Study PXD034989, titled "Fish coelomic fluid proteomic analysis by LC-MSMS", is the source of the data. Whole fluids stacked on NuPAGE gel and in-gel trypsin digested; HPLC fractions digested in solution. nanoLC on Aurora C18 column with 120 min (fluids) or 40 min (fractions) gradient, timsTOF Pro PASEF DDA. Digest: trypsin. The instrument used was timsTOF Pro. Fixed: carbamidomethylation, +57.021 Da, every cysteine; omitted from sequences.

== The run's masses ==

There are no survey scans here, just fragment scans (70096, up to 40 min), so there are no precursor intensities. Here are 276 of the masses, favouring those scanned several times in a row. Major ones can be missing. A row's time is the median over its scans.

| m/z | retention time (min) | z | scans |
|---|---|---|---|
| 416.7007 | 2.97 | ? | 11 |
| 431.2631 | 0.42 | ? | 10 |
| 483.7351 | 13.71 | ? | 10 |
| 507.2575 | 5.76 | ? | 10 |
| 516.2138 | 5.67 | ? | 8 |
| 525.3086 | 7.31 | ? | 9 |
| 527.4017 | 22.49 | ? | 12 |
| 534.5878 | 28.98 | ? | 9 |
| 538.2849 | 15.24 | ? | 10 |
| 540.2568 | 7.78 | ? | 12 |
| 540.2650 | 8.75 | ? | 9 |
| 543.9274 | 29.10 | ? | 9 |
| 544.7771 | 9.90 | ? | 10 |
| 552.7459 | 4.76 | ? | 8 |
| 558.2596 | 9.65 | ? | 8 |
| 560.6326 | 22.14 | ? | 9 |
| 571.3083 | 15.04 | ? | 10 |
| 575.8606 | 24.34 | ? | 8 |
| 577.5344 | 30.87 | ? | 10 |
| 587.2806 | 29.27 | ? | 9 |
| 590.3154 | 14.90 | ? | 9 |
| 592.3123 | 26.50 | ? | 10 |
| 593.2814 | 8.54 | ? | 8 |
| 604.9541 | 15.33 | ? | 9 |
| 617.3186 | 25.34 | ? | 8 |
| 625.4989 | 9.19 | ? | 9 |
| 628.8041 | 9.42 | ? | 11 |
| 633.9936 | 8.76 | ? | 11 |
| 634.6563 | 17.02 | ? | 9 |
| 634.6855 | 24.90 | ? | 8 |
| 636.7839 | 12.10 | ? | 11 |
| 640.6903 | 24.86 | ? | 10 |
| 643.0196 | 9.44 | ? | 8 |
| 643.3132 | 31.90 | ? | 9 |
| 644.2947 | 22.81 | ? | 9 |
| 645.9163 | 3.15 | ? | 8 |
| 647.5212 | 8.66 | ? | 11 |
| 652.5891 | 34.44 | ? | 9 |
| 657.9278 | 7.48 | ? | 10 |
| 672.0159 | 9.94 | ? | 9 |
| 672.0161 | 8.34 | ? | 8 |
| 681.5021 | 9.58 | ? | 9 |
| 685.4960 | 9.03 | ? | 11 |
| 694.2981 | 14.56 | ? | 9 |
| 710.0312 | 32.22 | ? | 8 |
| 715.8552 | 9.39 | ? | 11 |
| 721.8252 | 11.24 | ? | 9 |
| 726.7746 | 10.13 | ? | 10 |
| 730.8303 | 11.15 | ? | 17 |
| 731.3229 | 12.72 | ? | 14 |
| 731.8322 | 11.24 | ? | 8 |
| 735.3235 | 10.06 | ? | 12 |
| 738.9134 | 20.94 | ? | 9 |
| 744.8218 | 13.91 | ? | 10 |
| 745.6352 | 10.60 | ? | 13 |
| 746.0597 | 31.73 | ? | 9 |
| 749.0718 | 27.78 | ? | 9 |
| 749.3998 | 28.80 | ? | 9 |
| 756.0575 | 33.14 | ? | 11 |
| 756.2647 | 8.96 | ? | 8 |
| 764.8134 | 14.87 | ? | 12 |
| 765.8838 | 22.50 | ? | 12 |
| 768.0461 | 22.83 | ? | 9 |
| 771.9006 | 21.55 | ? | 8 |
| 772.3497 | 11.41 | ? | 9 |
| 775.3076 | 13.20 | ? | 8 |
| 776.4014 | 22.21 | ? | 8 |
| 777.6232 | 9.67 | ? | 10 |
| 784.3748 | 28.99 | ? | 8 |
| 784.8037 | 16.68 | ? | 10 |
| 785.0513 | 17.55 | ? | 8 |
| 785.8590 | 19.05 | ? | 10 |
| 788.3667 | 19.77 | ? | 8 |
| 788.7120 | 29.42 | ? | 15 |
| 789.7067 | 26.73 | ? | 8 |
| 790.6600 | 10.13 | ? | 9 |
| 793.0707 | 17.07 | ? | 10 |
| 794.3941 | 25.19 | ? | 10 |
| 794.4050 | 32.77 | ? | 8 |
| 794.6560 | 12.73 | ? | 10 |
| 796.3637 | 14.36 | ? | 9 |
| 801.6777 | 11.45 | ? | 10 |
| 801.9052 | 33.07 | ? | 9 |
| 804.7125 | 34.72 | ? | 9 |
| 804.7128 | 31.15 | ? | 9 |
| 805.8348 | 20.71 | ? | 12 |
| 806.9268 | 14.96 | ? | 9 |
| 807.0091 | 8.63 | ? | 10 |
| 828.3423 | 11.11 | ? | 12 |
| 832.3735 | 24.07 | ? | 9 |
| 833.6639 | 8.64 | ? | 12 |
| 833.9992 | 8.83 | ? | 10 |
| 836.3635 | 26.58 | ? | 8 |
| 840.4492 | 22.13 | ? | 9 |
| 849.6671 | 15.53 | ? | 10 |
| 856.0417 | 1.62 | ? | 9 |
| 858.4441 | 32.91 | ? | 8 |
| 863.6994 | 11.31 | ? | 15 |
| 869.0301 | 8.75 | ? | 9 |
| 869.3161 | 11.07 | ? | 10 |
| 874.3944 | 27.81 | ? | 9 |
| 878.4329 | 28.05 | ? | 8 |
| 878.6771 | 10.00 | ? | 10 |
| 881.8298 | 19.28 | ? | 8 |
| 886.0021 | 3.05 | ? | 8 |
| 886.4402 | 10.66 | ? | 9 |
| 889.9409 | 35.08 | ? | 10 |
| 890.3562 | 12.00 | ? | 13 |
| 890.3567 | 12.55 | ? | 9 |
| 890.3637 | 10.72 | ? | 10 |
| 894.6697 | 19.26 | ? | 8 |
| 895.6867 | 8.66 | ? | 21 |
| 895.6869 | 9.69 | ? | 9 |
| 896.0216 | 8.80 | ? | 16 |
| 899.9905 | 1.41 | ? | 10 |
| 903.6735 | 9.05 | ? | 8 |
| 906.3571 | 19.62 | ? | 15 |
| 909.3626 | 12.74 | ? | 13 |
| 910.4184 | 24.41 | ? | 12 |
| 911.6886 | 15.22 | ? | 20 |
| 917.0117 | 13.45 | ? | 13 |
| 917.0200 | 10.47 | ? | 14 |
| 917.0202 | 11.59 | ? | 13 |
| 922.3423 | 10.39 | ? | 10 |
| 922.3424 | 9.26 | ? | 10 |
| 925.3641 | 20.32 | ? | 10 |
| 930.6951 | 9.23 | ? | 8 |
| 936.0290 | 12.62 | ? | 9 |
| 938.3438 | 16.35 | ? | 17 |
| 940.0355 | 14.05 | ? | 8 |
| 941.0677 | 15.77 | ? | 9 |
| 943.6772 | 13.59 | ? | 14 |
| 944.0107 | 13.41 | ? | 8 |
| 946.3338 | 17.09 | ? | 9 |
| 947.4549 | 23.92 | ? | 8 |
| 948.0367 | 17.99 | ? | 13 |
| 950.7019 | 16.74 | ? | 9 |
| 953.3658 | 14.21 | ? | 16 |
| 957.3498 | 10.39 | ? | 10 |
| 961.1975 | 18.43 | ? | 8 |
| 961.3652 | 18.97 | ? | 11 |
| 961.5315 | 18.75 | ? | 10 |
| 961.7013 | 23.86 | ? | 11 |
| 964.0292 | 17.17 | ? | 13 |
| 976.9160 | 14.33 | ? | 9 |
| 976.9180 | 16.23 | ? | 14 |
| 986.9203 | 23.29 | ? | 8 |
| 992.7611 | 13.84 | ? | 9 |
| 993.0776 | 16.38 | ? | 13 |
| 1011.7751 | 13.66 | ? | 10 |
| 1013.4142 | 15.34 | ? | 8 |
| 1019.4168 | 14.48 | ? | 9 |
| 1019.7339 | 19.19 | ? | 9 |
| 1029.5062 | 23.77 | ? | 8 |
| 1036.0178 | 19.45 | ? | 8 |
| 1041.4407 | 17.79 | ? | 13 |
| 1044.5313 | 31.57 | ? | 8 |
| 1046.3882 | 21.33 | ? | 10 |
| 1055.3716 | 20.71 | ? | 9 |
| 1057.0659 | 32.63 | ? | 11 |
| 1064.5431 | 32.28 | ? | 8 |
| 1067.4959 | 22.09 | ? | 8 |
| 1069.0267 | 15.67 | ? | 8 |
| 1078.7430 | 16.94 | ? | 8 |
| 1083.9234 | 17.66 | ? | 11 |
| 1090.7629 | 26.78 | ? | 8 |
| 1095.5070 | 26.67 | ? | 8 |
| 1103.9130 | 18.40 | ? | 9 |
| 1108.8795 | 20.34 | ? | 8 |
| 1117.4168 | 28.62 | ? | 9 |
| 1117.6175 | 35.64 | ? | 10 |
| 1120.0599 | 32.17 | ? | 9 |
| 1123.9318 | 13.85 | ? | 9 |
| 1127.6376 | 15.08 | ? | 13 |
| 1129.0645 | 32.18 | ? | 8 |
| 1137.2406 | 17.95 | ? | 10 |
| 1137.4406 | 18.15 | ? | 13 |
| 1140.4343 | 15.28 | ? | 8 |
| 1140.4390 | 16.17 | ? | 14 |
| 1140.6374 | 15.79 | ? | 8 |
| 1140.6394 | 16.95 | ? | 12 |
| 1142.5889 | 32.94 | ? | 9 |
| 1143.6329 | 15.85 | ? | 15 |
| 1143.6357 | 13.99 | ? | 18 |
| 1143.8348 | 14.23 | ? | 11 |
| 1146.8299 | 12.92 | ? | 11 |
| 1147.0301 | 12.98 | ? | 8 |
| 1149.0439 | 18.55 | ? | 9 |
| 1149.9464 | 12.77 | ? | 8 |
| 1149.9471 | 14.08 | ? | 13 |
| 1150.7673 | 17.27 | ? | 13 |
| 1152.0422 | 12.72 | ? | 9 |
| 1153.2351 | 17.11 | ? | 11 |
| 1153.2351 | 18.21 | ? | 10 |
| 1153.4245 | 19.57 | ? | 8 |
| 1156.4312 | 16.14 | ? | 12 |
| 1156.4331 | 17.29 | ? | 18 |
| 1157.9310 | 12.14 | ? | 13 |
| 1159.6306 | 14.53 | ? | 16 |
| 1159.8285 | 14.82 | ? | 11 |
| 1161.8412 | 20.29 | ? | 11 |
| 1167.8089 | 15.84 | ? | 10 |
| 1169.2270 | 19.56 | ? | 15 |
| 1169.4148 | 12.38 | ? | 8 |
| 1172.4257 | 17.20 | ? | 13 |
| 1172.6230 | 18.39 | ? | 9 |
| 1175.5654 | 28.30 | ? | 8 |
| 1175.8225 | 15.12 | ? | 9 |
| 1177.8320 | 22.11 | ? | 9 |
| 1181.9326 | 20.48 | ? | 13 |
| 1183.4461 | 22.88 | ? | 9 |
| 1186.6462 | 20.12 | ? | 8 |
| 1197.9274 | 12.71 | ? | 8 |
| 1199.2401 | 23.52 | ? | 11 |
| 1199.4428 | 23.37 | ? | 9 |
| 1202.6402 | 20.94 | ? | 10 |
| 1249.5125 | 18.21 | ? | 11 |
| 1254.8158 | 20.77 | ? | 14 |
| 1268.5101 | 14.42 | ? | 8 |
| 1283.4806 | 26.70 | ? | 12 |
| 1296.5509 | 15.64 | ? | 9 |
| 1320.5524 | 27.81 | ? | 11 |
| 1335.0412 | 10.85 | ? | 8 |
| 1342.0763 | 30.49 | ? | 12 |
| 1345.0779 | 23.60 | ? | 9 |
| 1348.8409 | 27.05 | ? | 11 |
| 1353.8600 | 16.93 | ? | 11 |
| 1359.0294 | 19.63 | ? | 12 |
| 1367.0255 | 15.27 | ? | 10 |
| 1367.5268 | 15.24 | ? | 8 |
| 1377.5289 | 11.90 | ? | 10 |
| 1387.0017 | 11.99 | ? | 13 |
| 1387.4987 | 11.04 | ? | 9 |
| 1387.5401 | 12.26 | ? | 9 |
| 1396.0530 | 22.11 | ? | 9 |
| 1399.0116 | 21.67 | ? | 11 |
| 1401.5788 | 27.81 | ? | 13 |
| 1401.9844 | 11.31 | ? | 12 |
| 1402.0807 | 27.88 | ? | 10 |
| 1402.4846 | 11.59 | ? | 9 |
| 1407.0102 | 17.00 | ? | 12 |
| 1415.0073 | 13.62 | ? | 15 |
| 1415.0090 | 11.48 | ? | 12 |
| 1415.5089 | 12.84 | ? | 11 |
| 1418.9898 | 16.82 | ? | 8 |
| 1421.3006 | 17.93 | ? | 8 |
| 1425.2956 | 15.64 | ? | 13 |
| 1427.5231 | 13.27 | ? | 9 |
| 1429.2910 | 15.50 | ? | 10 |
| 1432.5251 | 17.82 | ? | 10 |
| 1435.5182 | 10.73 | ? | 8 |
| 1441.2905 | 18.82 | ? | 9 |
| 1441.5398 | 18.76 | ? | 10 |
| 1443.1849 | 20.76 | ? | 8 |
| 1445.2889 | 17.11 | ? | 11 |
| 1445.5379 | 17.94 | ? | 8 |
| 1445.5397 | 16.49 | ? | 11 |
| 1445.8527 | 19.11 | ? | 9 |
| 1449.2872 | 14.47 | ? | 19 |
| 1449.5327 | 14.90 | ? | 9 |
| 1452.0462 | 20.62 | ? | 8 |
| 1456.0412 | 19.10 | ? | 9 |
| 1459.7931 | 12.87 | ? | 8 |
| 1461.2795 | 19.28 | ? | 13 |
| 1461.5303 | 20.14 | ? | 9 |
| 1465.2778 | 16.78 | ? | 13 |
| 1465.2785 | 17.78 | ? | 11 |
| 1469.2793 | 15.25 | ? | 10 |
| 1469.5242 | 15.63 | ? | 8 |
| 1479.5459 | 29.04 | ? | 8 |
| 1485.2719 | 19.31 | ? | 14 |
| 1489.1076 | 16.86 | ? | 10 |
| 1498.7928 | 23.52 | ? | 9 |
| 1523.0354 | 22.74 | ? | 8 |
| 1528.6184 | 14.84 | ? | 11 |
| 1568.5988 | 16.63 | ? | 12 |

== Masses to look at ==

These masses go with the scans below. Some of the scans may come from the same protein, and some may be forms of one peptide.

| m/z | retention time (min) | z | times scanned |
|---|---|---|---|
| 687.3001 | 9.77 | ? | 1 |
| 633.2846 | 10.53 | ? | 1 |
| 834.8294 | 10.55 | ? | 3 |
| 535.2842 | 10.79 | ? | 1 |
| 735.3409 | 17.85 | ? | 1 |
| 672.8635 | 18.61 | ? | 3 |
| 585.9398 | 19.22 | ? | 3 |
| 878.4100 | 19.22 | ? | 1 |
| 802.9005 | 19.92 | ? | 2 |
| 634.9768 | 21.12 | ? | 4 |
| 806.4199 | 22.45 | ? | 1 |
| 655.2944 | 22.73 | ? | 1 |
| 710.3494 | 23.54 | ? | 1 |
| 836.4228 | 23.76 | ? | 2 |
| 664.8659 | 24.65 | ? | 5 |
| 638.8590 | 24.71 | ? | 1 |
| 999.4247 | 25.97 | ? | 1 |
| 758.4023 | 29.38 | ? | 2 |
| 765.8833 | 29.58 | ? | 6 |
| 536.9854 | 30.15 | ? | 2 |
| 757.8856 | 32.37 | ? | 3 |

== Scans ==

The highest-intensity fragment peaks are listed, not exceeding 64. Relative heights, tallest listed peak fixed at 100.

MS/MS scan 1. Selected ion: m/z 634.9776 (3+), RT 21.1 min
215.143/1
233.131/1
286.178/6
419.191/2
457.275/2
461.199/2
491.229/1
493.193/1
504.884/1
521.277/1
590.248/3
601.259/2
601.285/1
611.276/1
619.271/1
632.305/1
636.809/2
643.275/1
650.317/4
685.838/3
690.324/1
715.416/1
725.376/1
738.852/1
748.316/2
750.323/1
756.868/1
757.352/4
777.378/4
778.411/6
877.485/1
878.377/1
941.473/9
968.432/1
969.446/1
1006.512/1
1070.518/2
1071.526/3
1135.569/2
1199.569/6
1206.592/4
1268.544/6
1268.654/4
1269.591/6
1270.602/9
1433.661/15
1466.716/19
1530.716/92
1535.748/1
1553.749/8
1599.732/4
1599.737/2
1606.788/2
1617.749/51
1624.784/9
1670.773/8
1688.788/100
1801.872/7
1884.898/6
Fragment annotation:
- 521.28: y4
- 650.32: y5
- 778.41: y6
- 941.47: y7
- 1070.52: y8
- 1199.57: y9
- 1270.60: y10
- 1433.66: y11
- 1530.72: y12
- 1617.75: y13
- 1688.79: y14
- 1801.87: y15
- 215.14: b2
- 286.18: b3
- 457.28: y4-CH4SO
- 632.31: y5-H2O
- 877.49: y7-CH4SO
- 1135.57: y9-CH4SO
- 1466.72: y12-CH4SO
- 756.87: y12-H2O 2+
- 757.35: y12-NH3 2+
- 1553.75: y13-CH4SO
- 1599.74: y13-H2O
- 1624.78: y14-CH4SO
- 1670.77: y14-H2O
- 419.19: int(ASPY)
- 493.19: int(YAEE)
- 590.25: int(PYAEE)
Sequence: TLASPYAEEYKEQM[Oxidation]VK
Estimated probability: 99%

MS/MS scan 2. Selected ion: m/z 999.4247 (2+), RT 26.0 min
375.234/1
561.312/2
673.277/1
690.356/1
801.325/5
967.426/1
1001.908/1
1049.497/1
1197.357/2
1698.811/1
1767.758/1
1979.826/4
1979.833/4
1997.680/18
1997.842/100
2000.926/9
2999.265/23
Fragment annotation:
- 375.23: y3
- 561.31: y4
- 690.36: y5
- 1049.50: y8
- 1767.76: y15
- 673.28: b7
- 967.43: parent-CH4SO 2+
- 1997.84: parent
Sequence: ETGEAGQEM[Oxidation]TEEEWSLR
Estimated probability: 90%

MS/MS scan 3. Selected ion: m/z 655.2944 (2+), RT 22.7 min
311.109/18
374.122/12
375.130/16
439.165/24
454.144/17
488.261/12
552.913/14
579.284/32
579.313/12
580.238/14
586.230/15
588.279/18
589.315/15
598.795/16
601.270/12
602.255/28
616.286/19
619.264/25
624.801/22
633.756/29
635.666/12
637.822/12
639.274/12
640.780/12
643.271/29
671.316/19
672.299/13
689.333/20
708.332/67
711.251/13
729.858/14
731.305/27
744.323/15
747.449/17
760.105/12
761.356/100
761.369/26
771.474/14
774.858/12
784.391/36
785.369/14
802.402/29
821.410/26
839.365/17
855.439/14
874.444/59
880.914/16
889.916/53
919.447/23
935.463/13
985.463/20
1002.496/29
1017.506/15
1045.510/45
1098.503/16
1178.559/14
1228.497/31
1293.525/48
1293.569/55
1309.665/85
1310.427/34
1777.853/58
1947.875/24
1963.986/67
Fragment annotation:
- 579.28: y4
- 708.33: y5
- 821.41: y6
- 935.46: y7
- 1178.56: y9
- 375.13: b3
- 602.26: b5
- 731.31: b6
- 1045.51: y8-H2O
Sequence: MDQNLEEFQR
Estimated probability: 99%

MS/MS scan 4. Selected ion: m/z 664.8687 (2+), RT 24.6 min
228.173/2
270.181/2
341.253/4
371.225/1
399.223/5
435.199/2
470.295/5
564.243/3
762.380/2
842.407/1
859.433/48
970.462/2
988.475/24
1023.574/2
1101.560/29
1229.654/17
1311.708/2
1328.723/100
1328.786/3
Fragment annotation:
- 435.20: y3
- 564.24: y4
- 762.38: y6
- 859.43: y7
- 988.48: y8
- 1101.56: y9
- 1229.65: y10
- 228.17: b2
- 341.25: b3
- 470.30: b4
- 1023.57: b9
- 842.41: y7-NH3
- 970.46: y8-H2O
- 1328.72: parent
Sequence: VKIEPVVEEMR
Estimated probability: 99%

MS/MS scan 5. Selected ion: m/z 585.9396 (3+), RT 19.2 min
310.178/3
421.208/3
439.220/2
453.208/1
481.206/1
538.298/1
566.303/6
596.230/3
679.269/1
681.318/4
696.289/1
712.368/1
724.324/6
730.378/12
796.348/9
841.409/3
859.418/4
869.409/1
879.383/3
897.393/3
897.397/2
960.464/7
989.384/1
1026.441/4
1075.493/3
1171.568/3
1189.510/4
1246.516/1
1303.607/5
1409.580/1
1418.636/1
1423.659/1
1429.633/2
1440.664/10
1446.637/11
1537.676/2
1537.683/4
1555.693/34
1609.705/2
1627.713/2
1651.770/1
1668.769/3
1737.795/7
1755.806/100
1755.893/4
Fragment annotation:
- 310.18: y2
- 439.22: y3
- 730.38: y5
- 859.42: y6
- 960.46: y7
- 1075.49: y8
- 1303.61: y10
- 1440.66: y11
- 1555.69: y12
- 1668.77: y13
- 453.21: b4
- 566.30: b5
- 681.32: b6
- 796.35: b7
- 897.39: b8
- 1026.44: b9
- 1189.51: b10
- 1446.64: b12
- 1609.71: b13
- 421.21: y3-H2O
- 712.37: y5-H2O
- 841.41: y6-H2O
- 1423.66: y11-NH3
- 1537.68: y12-H2O
- 1651.77: y13-NH3
- 879.38: b8-H2O
- 1429.63: b12-NH3
- 538.30: a5
- 1418.64: a12
- 1755.81: parent
- 481.21: int(DHLD)
Sequence: SIDHLDDTEYKEYK
Estimated probability: 99%

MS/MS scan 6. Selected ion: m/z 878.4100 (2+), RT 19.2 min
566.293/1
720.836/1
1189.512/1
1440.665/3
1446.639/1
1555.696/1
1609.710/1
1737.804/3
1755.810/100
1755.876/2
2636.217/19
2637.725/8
Same neutral mass as scan 5, in a different charge state and at about the same time. Recurring here: that scan's b5, b10, b12, b13, y11 and y12.
Fragment annotation:
- 1440.67: y11
- 720.84: y11 2+
- 1555.70: y12
- 566.29: b5
- 1189.51: b10
- 1446.64: b12
- 1609.71: b13
- 1755.81: parent
Sequence: SIDHLDDTEYKEYK
Estimated probability: 90%

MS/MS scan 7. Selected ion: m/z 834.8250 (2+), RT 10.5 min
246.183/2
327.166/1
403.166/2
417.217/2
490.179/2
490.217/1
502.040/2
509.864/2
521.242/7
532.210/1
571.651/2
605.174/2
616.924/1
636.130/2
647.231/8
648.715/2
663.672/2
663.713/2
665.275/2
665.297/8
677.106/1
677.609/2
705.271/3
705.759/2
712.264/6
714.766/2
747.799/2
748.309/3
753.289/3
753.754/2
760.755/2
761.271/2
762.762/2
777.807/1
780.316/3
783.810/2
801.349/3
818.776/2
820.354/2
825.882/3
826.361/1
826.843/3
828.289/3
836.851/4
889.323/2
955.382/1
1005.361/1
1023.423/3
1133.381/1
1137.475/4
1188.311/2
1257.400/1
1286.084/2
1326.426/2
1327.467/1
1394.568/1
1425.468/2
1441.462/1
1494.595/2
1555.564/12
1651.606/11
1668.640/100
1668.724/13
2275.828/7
Fragment annotation:
- 246.18: y2
- 521.24: y4
- 665.30: y6
- 780.32: y7
- 1555.56: y13
- 403.17: b3
- 532.21: b4
- 647.23: b5
- 889.32: b7
Sequence: IECEDQNDGSCDVK
Estimated probability: 99%

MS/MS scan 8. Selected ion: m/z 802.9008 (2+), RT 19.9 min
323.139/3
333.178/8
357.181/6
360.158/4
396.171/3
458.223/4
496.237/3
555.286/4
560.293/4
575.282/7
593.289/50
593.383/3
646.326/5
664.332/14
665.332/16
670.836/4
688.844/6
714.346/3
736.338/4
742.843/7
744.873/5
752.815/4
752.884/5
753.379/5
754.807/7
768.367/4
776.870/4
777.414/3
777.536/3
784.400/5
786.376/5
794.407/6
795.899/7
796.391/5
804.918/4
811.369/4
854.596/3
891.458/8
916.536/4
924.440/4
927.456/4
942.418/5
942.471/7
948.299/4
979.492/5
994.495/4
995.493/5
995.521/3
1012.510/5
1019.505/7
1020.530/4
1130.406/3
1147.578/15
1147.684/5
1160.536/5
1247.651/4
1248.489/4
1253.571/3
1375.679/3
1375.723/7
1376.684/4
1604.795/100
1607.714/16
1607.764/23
Fragment annotation:
- 333.18: y3
- 496.24: y4
- 593.29: y5
- 664.33: y6
- 777.41: y7
- 891.46: y8
- 1019.51: y9
- 1147.58: y10
- 1375.68: y12
- 458.22: b4
- 714.35: b6
- 1012.51: b9
- 575.28: y5-H2O
- 646.33: y6-H2O
- 811.37: b7-NH3
- 924.44: b8-NH3
- 994.50: b9-H2O
- 995.49: b9-NH3
- 1604.80: parent
- 1376.68: y12 isotope
Sequence: TQEVQQNLAPYGEK
Estimated probability: 99%

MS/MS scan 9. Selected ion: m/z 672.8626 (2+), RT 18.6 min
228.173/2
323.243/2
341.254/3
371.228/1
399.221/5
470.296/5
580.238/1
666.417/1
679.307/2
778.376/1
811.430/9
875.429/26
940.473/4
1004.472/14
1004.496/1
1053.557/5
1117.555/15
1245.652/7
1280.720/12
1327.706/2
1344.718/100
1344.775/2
Relative to scan 4, this peptide measures about 15.99 Da heavier. The peaks in common include scan 4's b2, b3 and b4. Shifted by that mass: scan 4's y4 to 580.24, y6 to 778.38, y7 to 875.43, y8 to 1004.47, y9 to 1117.56.
Fragment annotation:
- 580.24: y4
- 679.31: y5
- 778.38: y6
- 875.43: y7
- 1004.47: y8
- 1117.56: y9
- 1245.65: y10
- 228.17: b2
- 341.25: b3
- 470.30: b4
- 666.42: b6
- 811.43: y7-CH4SO
- 940.47: y8-CH4SO
- 1053.56: y9-CH4SO
- 323.24: b3-H2O
- 1344.72: parent
- 371.23: int(KIE)
Sequence: VKIEPVVEEM[Oxidation]R
Estimated probability: 99%

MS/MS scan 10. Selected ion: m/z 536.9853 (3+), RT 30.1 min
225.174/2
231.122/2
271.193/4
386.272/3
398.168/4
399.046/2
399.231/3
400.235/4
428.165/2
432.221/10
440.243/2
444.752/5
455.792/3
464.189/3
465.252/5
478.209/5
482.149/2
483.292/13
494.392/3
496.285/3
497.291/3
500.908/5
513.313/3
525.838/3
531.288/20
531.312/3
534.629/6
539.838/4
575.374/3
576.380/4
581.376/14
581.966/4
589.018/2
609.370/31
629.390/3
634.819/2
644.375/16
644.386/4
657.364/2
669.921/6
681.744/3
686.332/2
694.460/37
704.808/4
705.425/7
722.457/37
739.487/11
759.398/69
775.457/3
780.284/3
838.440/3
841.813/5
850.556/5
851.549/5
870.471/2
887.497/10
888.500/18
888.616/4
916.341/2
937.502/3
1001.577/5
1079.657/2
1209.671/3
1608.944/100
Fragment annotation:
- 432.22: y3
- 531.29: y4
- 644.38: y5
- 759.40: y6
- 887.50: y7
- 399.23: b3
- 496.29: b4
- 609.37: b5
- 722.46: b6
- 850.56: b7
- 483.29: b8 2+
- 539.84: b9 2+
- 870.47: y7-NH3
- 705.43: b6-NH3
- 581.38: a5
- 694.46: a6
- 531.31: parent-NH3 3+
- 1608.94: parent
Sequence: RLEPLIKDIVEQR
Estimated probability: 99%

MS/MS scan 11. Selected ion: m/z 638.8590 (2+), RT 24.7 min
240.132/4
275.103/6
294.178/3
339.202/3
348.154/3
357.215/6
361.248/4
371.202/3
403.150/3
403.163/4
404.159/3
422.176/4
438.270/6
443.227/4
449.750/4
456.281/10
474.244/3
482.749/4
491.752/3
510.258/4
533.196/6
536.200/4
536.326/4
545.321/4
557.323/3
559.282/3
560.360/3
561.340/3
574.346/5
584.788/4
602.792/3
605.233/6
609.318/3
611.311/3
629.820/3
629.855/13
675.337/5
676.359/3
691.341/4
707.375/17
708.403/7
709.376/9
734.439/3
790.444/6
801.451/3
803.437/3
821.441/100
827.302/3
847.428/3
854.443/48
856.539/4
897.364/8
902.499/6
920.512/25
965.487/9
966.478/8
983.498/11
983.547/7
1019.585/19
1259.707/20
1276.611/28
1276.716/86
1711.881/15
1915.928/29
Fragment annotation:
- 294.18: y2
- 510.26: y4
- 611.31: y5
- 821.44: y7
- 920.51: y8
- 1019.59: y9
- 574.35: y10 2+
- 357.22: b3
- 456.28: b4
- 983.55: b9
- 707.38: y6-NH3
- 803.44: y7-H2O
- 902.50: y8-H2O
- 240.13: b2-H2O
- 339.20: b3-H2O
- 438.27: b4-H2O
- 629.86: parent-H2O 2+
- 1276.72: parent
- 675.34: int(PLTTDF)
Sequence: EKVVPLTTDFK
Estimated probability: 99%

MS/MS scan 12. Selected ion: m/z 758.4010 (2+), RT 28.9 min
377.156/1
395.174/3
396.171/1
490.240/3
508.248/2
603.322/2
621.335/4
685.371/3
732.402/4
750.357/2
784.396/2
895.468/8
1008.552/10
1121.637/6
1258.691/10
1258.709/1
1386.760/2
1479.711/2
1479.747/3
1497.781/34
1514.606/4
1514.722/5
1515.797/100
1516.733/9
Fragment annotation:
- 732.40: y6
- 895.47: y7
- 1008.55: y8
- 1121.64: y9
- 1258.69: y10
- 1386.76: y11
- 395.17: b3
- 508.25: b4
- 621.34: b5
- 784.40: b6
- 685.37: y11-NH3 2+
- 377.16: b3-H2O
- 490.24: b4-H2O
- 603.32: b5-H2O
- 1515.80: parent
Sequence: EQHIIYTWQGLK
Estimated probability: 95%

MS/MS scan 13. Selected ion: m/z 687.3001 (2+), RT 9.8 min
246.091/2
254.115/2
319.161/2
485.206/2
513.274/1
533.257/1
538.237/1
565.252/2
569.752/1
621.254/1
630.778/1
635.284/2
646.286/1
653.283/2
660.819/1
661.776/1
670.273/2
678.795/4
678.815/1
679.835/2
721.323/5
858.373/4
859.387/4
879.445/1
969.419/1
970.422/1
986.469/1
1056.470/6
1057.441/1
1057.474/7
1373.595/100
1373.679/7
Fragment annotation:
- 319.16: y3
- 533.26: y5
- 721.32: y7
- 858.37: y8
- 1057.47: y10
- 246.09: b2
- 653.28: b6
- 646.29: y6-H2O
- 969.42: y9-NH3
- 485.21: y9-NH3 2+
- 1373.60: parent
- 970.42: y9-NH3 isotope
Sequence: NMAAQHGMVDDGK
Estimated probability: 99%

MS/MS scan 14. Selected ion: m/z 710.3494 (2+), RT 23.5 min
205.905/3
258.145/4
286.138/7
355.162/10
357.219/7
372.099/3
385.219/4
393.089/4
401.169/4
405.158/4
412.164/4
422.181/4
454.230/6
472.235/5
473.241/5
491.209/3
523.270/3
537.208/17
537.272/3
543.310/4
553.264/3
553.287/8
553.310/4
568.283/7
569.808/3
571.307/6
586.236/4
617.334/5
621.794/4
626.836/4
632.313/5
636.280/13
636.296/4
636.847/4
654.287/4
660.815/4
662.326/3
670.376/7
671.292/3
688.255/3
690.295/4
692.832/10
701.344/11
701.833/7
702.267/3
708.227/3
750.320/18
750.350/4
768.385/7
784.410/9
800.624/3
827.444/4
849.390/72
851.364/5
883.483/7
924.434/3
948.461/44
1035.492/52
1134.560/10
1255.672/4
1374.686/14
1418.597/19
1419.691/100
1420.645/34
Fragment annotation:
- 422.18: y3
- 537.21: y4
- 636.28: y5
- 750.32: y6
- 849.39: y7
- 948.46: y8
- 1035.49: y9
- 1134.56: y10
- 632.31: y11 2+
- 660.82: y12 2+
- 286.14: b3
- 472.24: b5
- 571.31: b6
- 670.38: b7
- 784.41: b8
- 883.48: b9
- 405.16: y3-NH3
- 454.23: b5-H2O
- 553.29: b6-H2O
- 258.15: a3
- 543.31: a6
- 701.34: parent-H2O 2+
- 701.83: parent-NH3 2+
- 1419.69: parent
Sequence: VGEVSVVNVDCSR
Estimated probability: 99%

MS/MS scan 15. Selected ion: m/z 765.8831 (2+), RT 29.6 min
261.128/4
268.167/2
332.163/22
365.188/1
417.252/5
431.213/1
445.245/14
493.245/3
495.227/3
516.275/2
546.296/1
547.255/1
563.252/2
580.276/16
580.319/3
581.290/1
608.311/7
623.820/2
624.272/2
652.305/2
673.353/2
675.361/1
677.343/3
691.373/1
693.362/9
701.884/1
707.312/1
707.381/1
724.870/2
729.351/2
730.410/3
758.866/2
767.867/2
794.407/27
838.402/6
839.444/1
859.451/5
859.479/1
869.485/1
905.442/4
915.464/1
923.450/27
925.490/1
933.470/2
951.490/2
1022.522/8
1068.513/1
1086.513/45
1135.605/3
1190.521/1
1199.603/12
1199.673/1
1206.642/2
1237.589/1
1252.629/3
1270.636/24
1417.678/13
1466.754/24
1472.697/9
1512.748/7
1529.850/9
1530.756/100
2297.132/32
Fragment annotation:
- 365.19: y3
- 493.25: y4
- 580.28: y5
- 693.36: y6
- 794.41: y7
- 923.45: y8
- 1086.51: y9
- 1199.60: y10
- 1270.64: y11
- 1417.68: y12
- 261.13: b2
- 332.16: b3
- 445.25: b4
- 608.31: b5
- 838.40: b7
- 951.49: b8
- 516.28: y5-CH4SO
- 563.25: y5-NH3
- 730.41: y7-CH4SO
- 859.45: y8-CH4SO
- 905.44: y8-H2O
- 1022.52: y9-CH4SO
- 1068.51: y9-H2O
- 1135.61: y10-CH4SO
- 1206.64: y11-CH4SO
- 1252.63: y11-H2O
- 268.17: b3-CH4SO
- 673.35: b6-CH4SO
- 933.47: b8-H2O
- 417.25: a4
- 580.32: a5
- 1530.76: parent
- 431.21: int(ETIS)
- 495.23: int(M[Oxidation]ALY)
Sequence: LM[Oxidation]ALYETISQAM[Oxidation]K
Estimated probability: 99%

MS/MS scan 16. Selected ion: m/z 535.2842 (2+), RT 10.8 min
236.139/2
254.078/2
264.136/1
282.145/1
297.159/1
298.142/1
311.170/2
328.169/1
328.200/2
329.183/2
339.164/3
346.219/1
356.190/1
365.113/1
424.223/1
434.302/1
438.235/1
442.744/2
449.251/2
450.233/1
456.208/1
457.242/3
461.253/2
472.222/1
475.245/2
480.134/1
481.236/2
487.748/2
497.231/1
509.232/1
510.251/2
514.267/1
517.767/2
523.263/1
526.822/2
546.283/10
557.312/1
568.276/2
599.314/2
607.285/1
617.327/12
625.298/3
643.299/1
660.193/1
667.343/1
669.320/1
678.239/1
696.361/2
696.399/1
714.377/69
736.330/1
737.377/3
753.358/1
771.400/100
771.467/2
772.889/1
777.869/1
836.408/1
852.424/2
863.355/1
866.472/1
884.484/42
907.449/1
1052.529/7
Fragment annotation:
- 475.25: y4
- 546.28: y5
- 617.33: y6
- 714.38: y7
- 771.40: y8
- 884.48: y9
- 442.74: y9 2+
- 356.19: b4
- 852.42: b9
- 328.20: y3-H2O
- 329.18: y3-NH3
- 457.24: y4-H2O
- 599.31: y6-H2O
- 696.36: y7-H2O
- 866.47: y9-H2O
- 282.15: b3-NH3
- 339.16: b4-NH3
- 497.23: int(PAAEQ)
- 568.28: int(PAAEQA)
Sequence: GQLGPAAEQAK
Estimated probability: 99%

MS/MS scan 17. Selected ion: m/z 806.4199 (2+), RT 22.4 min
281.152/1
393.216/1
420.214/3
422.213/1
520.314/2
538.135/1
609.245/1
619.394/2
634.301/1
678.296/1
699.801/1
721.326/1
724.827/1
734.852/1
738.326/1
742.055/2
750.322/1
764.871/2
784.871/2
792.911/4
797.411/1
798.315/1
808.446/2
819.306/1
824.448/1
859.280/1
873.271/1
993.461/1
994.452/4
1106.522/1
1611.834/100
Fragment annotation:
- 420.21: y4
- 634.30: y6
- 721.33: y7
- 993.46: y11
- 1106.52: y12
- 619.39: b6
- 797.41: parent-H2O 2+
- 1611.83: parent
Sequence: HVVGILGGSASDVSEGK
Estimated probability: 90%

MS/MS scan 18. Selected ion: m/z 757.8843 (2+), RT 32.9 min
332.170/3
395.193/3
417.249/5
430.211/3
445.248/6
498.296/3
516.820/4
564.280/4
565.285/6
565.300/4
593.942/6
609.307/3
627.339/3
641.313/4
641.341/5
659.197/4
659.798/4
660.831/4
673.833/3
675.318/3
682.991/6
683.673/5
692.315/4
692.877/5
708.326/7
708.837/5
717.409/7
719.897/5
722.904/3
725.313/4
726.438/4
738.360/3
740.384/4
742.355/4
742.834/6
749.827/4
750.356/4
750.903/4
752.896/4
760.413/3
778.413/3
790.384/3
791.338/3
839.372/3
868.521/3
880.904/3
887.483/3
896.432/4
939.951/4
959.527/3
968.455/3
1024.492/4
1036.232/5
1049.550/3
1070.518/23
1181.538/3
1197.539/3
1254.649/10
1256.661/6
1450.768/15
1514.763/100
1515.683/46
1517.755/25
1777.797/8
Against scan 15, the neutral mass is about 16.00 Da lighter. Shared peaks include scan 15's b4. Moved by the same mass: that scan's y5 to 564.28, y7 to 778.41, y9 to 1070.52, y11 to 1254.65.
Fragment annotation:
- 564.28: y5
- 778.41: y7
- 1070.52: y9
- 1254.65: y11
- 445.25: b4
- 887.48: b8-CH4SO
- 1514.76: parent
Sequence: LM[Oxidation]ALYETISQAMK
Estimated probability: 90%

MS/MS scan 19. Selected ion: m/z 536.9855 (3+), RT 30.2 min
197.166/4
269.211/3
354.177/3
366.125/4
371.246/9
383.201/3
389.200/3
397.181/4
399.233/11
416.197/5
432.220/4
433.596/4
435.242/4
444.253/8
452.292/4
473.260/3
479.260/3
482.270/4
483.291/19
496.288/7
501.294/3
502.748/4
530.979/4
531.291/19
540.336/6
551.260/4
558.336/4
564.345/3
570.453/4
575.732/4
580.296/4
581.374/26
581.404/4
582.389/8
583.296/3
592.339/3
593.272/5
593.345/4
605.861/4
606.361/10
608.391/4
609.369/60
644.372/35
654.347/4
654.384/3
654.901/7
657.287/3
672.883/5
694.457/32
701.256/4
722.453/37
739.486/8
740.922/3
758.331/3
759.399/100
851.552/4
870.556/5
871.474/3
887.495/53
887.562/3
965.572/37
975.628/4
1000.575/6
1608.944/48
Same precursor as scan 10 and at about the same time. Recurring here: scan 10's b5, b6, b8 2+, y3, y4, y5, y6 and y7.
Fragment annotation:
- 432.22: y3
- 531.29: y4
- 644.37: y5
- 759.40: y6
- 887.50: y7
- 444.25: y7 2+
- 1000.58: y8
- 605.86: y10 2+
- 399.23: b3
- 496.29: b4
- 609.37: b5
- 722.45: b6
- 965.57: b8
- 483.29: b8 2+
- 435.24: y7-H2O 2+
- 479.26: b4-NH3
- 592.34: b5-NH3
- 371.25: a3
- 581.37: a5
- 694.46: a6
- 530.98: parent-H2O 3+
- 1608.94: parent
Sequence: RLEPLIKDIVEQR
Estimated probability: 99%

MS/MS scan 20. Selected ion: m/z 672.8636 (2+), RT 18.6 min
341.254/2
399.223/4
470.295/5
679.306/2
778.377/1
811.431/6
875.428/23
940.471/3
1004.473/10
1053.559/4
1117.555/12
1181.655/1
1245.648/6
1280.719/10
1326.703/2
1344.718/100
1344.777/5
Same precursor as scan 9 and at about the same time. Shared peaks include scan 9's b3, b4, y5, y6, y7, y8, y9 and y10.
Fragment annotation:
- 679.31: y5
- 778.38: y6
- 875.43: y7
- 1004.47: y8
- 1117.56: y9
- 1245.65: y10
- 341.25: b3
- 470.30: b4
- 811.43: y7-CH4SO
- 940.47: y8-CH4SO
- 1053.56: y9-CH4SO
- 1181.66: y10-CH4SO
- 1344.72: parent
Sequence: VKIEPVVEEM[Oxidation]R
Estimated probability: 99%

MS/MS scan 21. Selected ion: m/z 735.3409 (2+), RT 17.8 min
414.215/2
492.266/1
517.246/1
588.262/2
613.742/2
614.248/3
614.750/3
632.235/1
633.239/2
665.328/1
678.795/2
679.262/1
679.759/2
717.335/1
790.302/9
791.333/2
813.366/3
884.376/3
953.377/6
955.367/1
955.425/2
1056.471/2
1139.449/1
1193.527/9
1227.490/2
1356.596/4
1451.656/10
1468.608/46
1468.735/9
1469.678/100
Fragment annotation:
- 884.38: y7
- 955.43: y8
- 1056.47: y9
- 1193.53: y10
- 1356.60: y11
- 678.80: y11 2+
- 414.22: b3
- 1139.45: b9
- 588.26: y10-H2O 2+
- 1469.68: parent
Sequence: IYHTAYDDCIAK
Estimated probability: 90%

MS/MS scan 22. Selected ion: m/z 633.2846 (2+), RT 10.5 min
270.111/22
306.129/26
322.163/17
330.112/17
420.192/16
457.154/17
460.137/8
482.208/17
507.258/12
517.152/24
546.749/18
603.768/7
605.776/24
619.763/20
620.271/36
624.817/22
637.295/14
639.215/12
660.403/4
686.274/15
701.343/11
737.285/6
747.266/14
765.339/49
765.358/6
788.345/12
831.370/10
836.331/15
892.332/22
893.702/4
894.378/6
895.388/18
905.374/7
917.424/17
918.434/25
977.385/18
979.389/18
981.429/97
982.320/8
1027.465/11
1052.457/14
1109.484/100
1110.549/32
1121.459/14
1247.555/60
Fragment annotation:
- 507.26: y5
- 765.34: y7
- 894.38: y8
- 981.43: y9
- 1052.46: y10
- 1109.48: y11
- 977.39: b10
- 701.34: y7-CH4SO
- 917.42: y9-CH4SO
- 482.21: y9-H2O 2+
Sequence: GVGASEEEM[Oxidation]AAAK
Estimated probability: 99%

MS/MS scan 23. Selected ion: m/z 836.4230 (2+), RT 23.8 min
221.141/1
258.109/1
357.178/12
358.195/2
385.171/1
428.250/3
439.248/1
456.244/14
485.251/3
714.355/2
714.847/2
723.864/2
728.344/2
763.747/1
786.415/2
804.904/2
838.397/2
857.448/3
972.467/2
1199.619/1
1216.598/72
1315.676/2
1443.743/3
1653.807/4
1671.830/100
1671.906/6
Fragment annotation:
- 485.25: y4
- 786.42: y7
- 857.45: y8
- 972.47: y9
- 1216.60: y11
- 1315.68: y12
- 1443.74: y13
- 357.18: b3
- 456.24: b4
- 428.25: a4
- 1671.83: parent
- 258.11: int(EQ)
Sequence: VEQVPFDASTLHSNK
Estimated probability: 99%

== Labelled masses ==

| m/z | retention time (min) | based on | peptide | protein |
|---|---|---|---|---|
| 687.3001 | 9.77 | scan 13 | NMAAQHGMVDDGK | Gelsolin-like domain-containing protein (A0A060WRB4) |
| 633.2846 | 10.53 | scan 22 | GVGASEEEM[Oxidation]AAAK | Gelsolin-like domain-containing protein (A0A060WRB4) |
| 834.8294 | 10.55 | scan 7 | IECEDQNDGSCDVK | Filamin B, like (A0A8C7NL54) |
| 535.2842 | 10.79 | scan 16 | GQLGPAAEQAK | Apolipoprotein A-I-2 (O57524) |
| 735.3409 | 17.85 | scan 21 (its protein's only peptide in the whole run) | IYHTAYDDCIAK | clec3ba (rests on one peptide) |
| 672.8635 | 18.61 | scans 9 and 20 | VKIEPVVEEM[Oxidation]R | Apolipoprotein A-I-2 (O57524) |
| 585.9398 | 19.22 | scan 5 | SIDHLDDTEYKEYK | Apolipoprotein A-I-2 (O57524) |
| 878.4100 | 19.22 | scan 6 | SIDHLDDTEYKEYK | Apolipoprotein A-I-2 (O57524) |
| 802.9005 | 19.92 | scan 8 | TQEVQQNLAPYGEK | Apolipoprotein A-IV (A0A8C7LK42) |
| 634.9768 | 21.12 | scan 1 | TLASPYAEEYKEQM[Oxidation]VK | Apolipoprotein A-I-2 (O57524) |
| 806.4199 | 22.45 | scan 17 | HVVGILGGSASDVSEGK | Gelsolin-like domain-containing protein (A0A060WRB4) |
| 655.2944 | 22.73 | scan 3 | MDQNLEEFQR | Apolipoprotein A-IV (A0A8C7LK42) |
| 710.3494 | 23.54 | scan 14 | VGEVSVVNVDCSR | Filamin B, like (A0A8C7NL54) |
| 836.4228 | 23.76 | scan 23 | VEQVPFDASTLHSNK | Gelsolin-like domain-containing protein (A0A060WRB4) |
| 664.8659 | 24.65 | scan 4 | VKIEPVVEEMR | Apolipoprotein A-I-2 (O57524) |
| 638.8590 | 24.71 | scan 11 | EKVVPLTTDFK | Apolipoprotein A-I-2 (O57524) |
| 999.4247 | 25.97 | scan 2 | ETGEAGQEM[Oxidation]TEEEWSLR | Follistatin-related protein 1 (A0A8C7QNC2) |
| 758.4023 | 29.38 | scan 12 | EQHIIYTWQGLK | Gelsolin-like domain-containing protein (A0A060WRB4) |
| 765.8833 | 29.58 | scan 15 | LM[Oxidation]ALYETISQAM[Oxidation]K | Apolipoprotein A-I-2 (O57524) |
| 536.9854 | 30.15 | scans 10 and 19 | RLEPLIKDIVEQR | Apolipoprotein A-I-2 (O57524) |
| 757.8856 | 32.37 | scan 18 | LM[Oxidation]ALYETISQAMK | Apolipoprotein A-I-2 (O57524) |

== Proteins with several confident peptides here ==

- Scans 1, 4, 5, 6, 9, 10, 11, 15, 16, 18, 19 and 20: 7 peptides of Apolipoprotein A-I-2 (O57524, Oncorhynchus mykiss). These scans cover residues 50-63, 138-150, 159-169, 203-218, 225-246 and 249-261 of its 262 residues.
- Scans 3 and 8: 2 peptides of Apolipoprotein A-IV (LOC110523359, A0A8C7LK42, Oncorhynchus mykiss). These scans cover residues 189-198 and 215-228 of its 255 residues.
- Scans 7 and 14: 2 peptides of Filamin B, like (A0A8C7NL54, Oncorhynchus mykiss). These scans cover residues 591-604 and 1147-1159 of its 2621 residues.
- Scans 12, 13, 17, 22 and 23: 5 peptides of Gelsolin-like domain-containing protein (GSONMT00013316001, A0A060WRB4, Oncorhynchus mykiss). These scans cover residues 221-248, 290-301 and 411-440 of its 580 residues.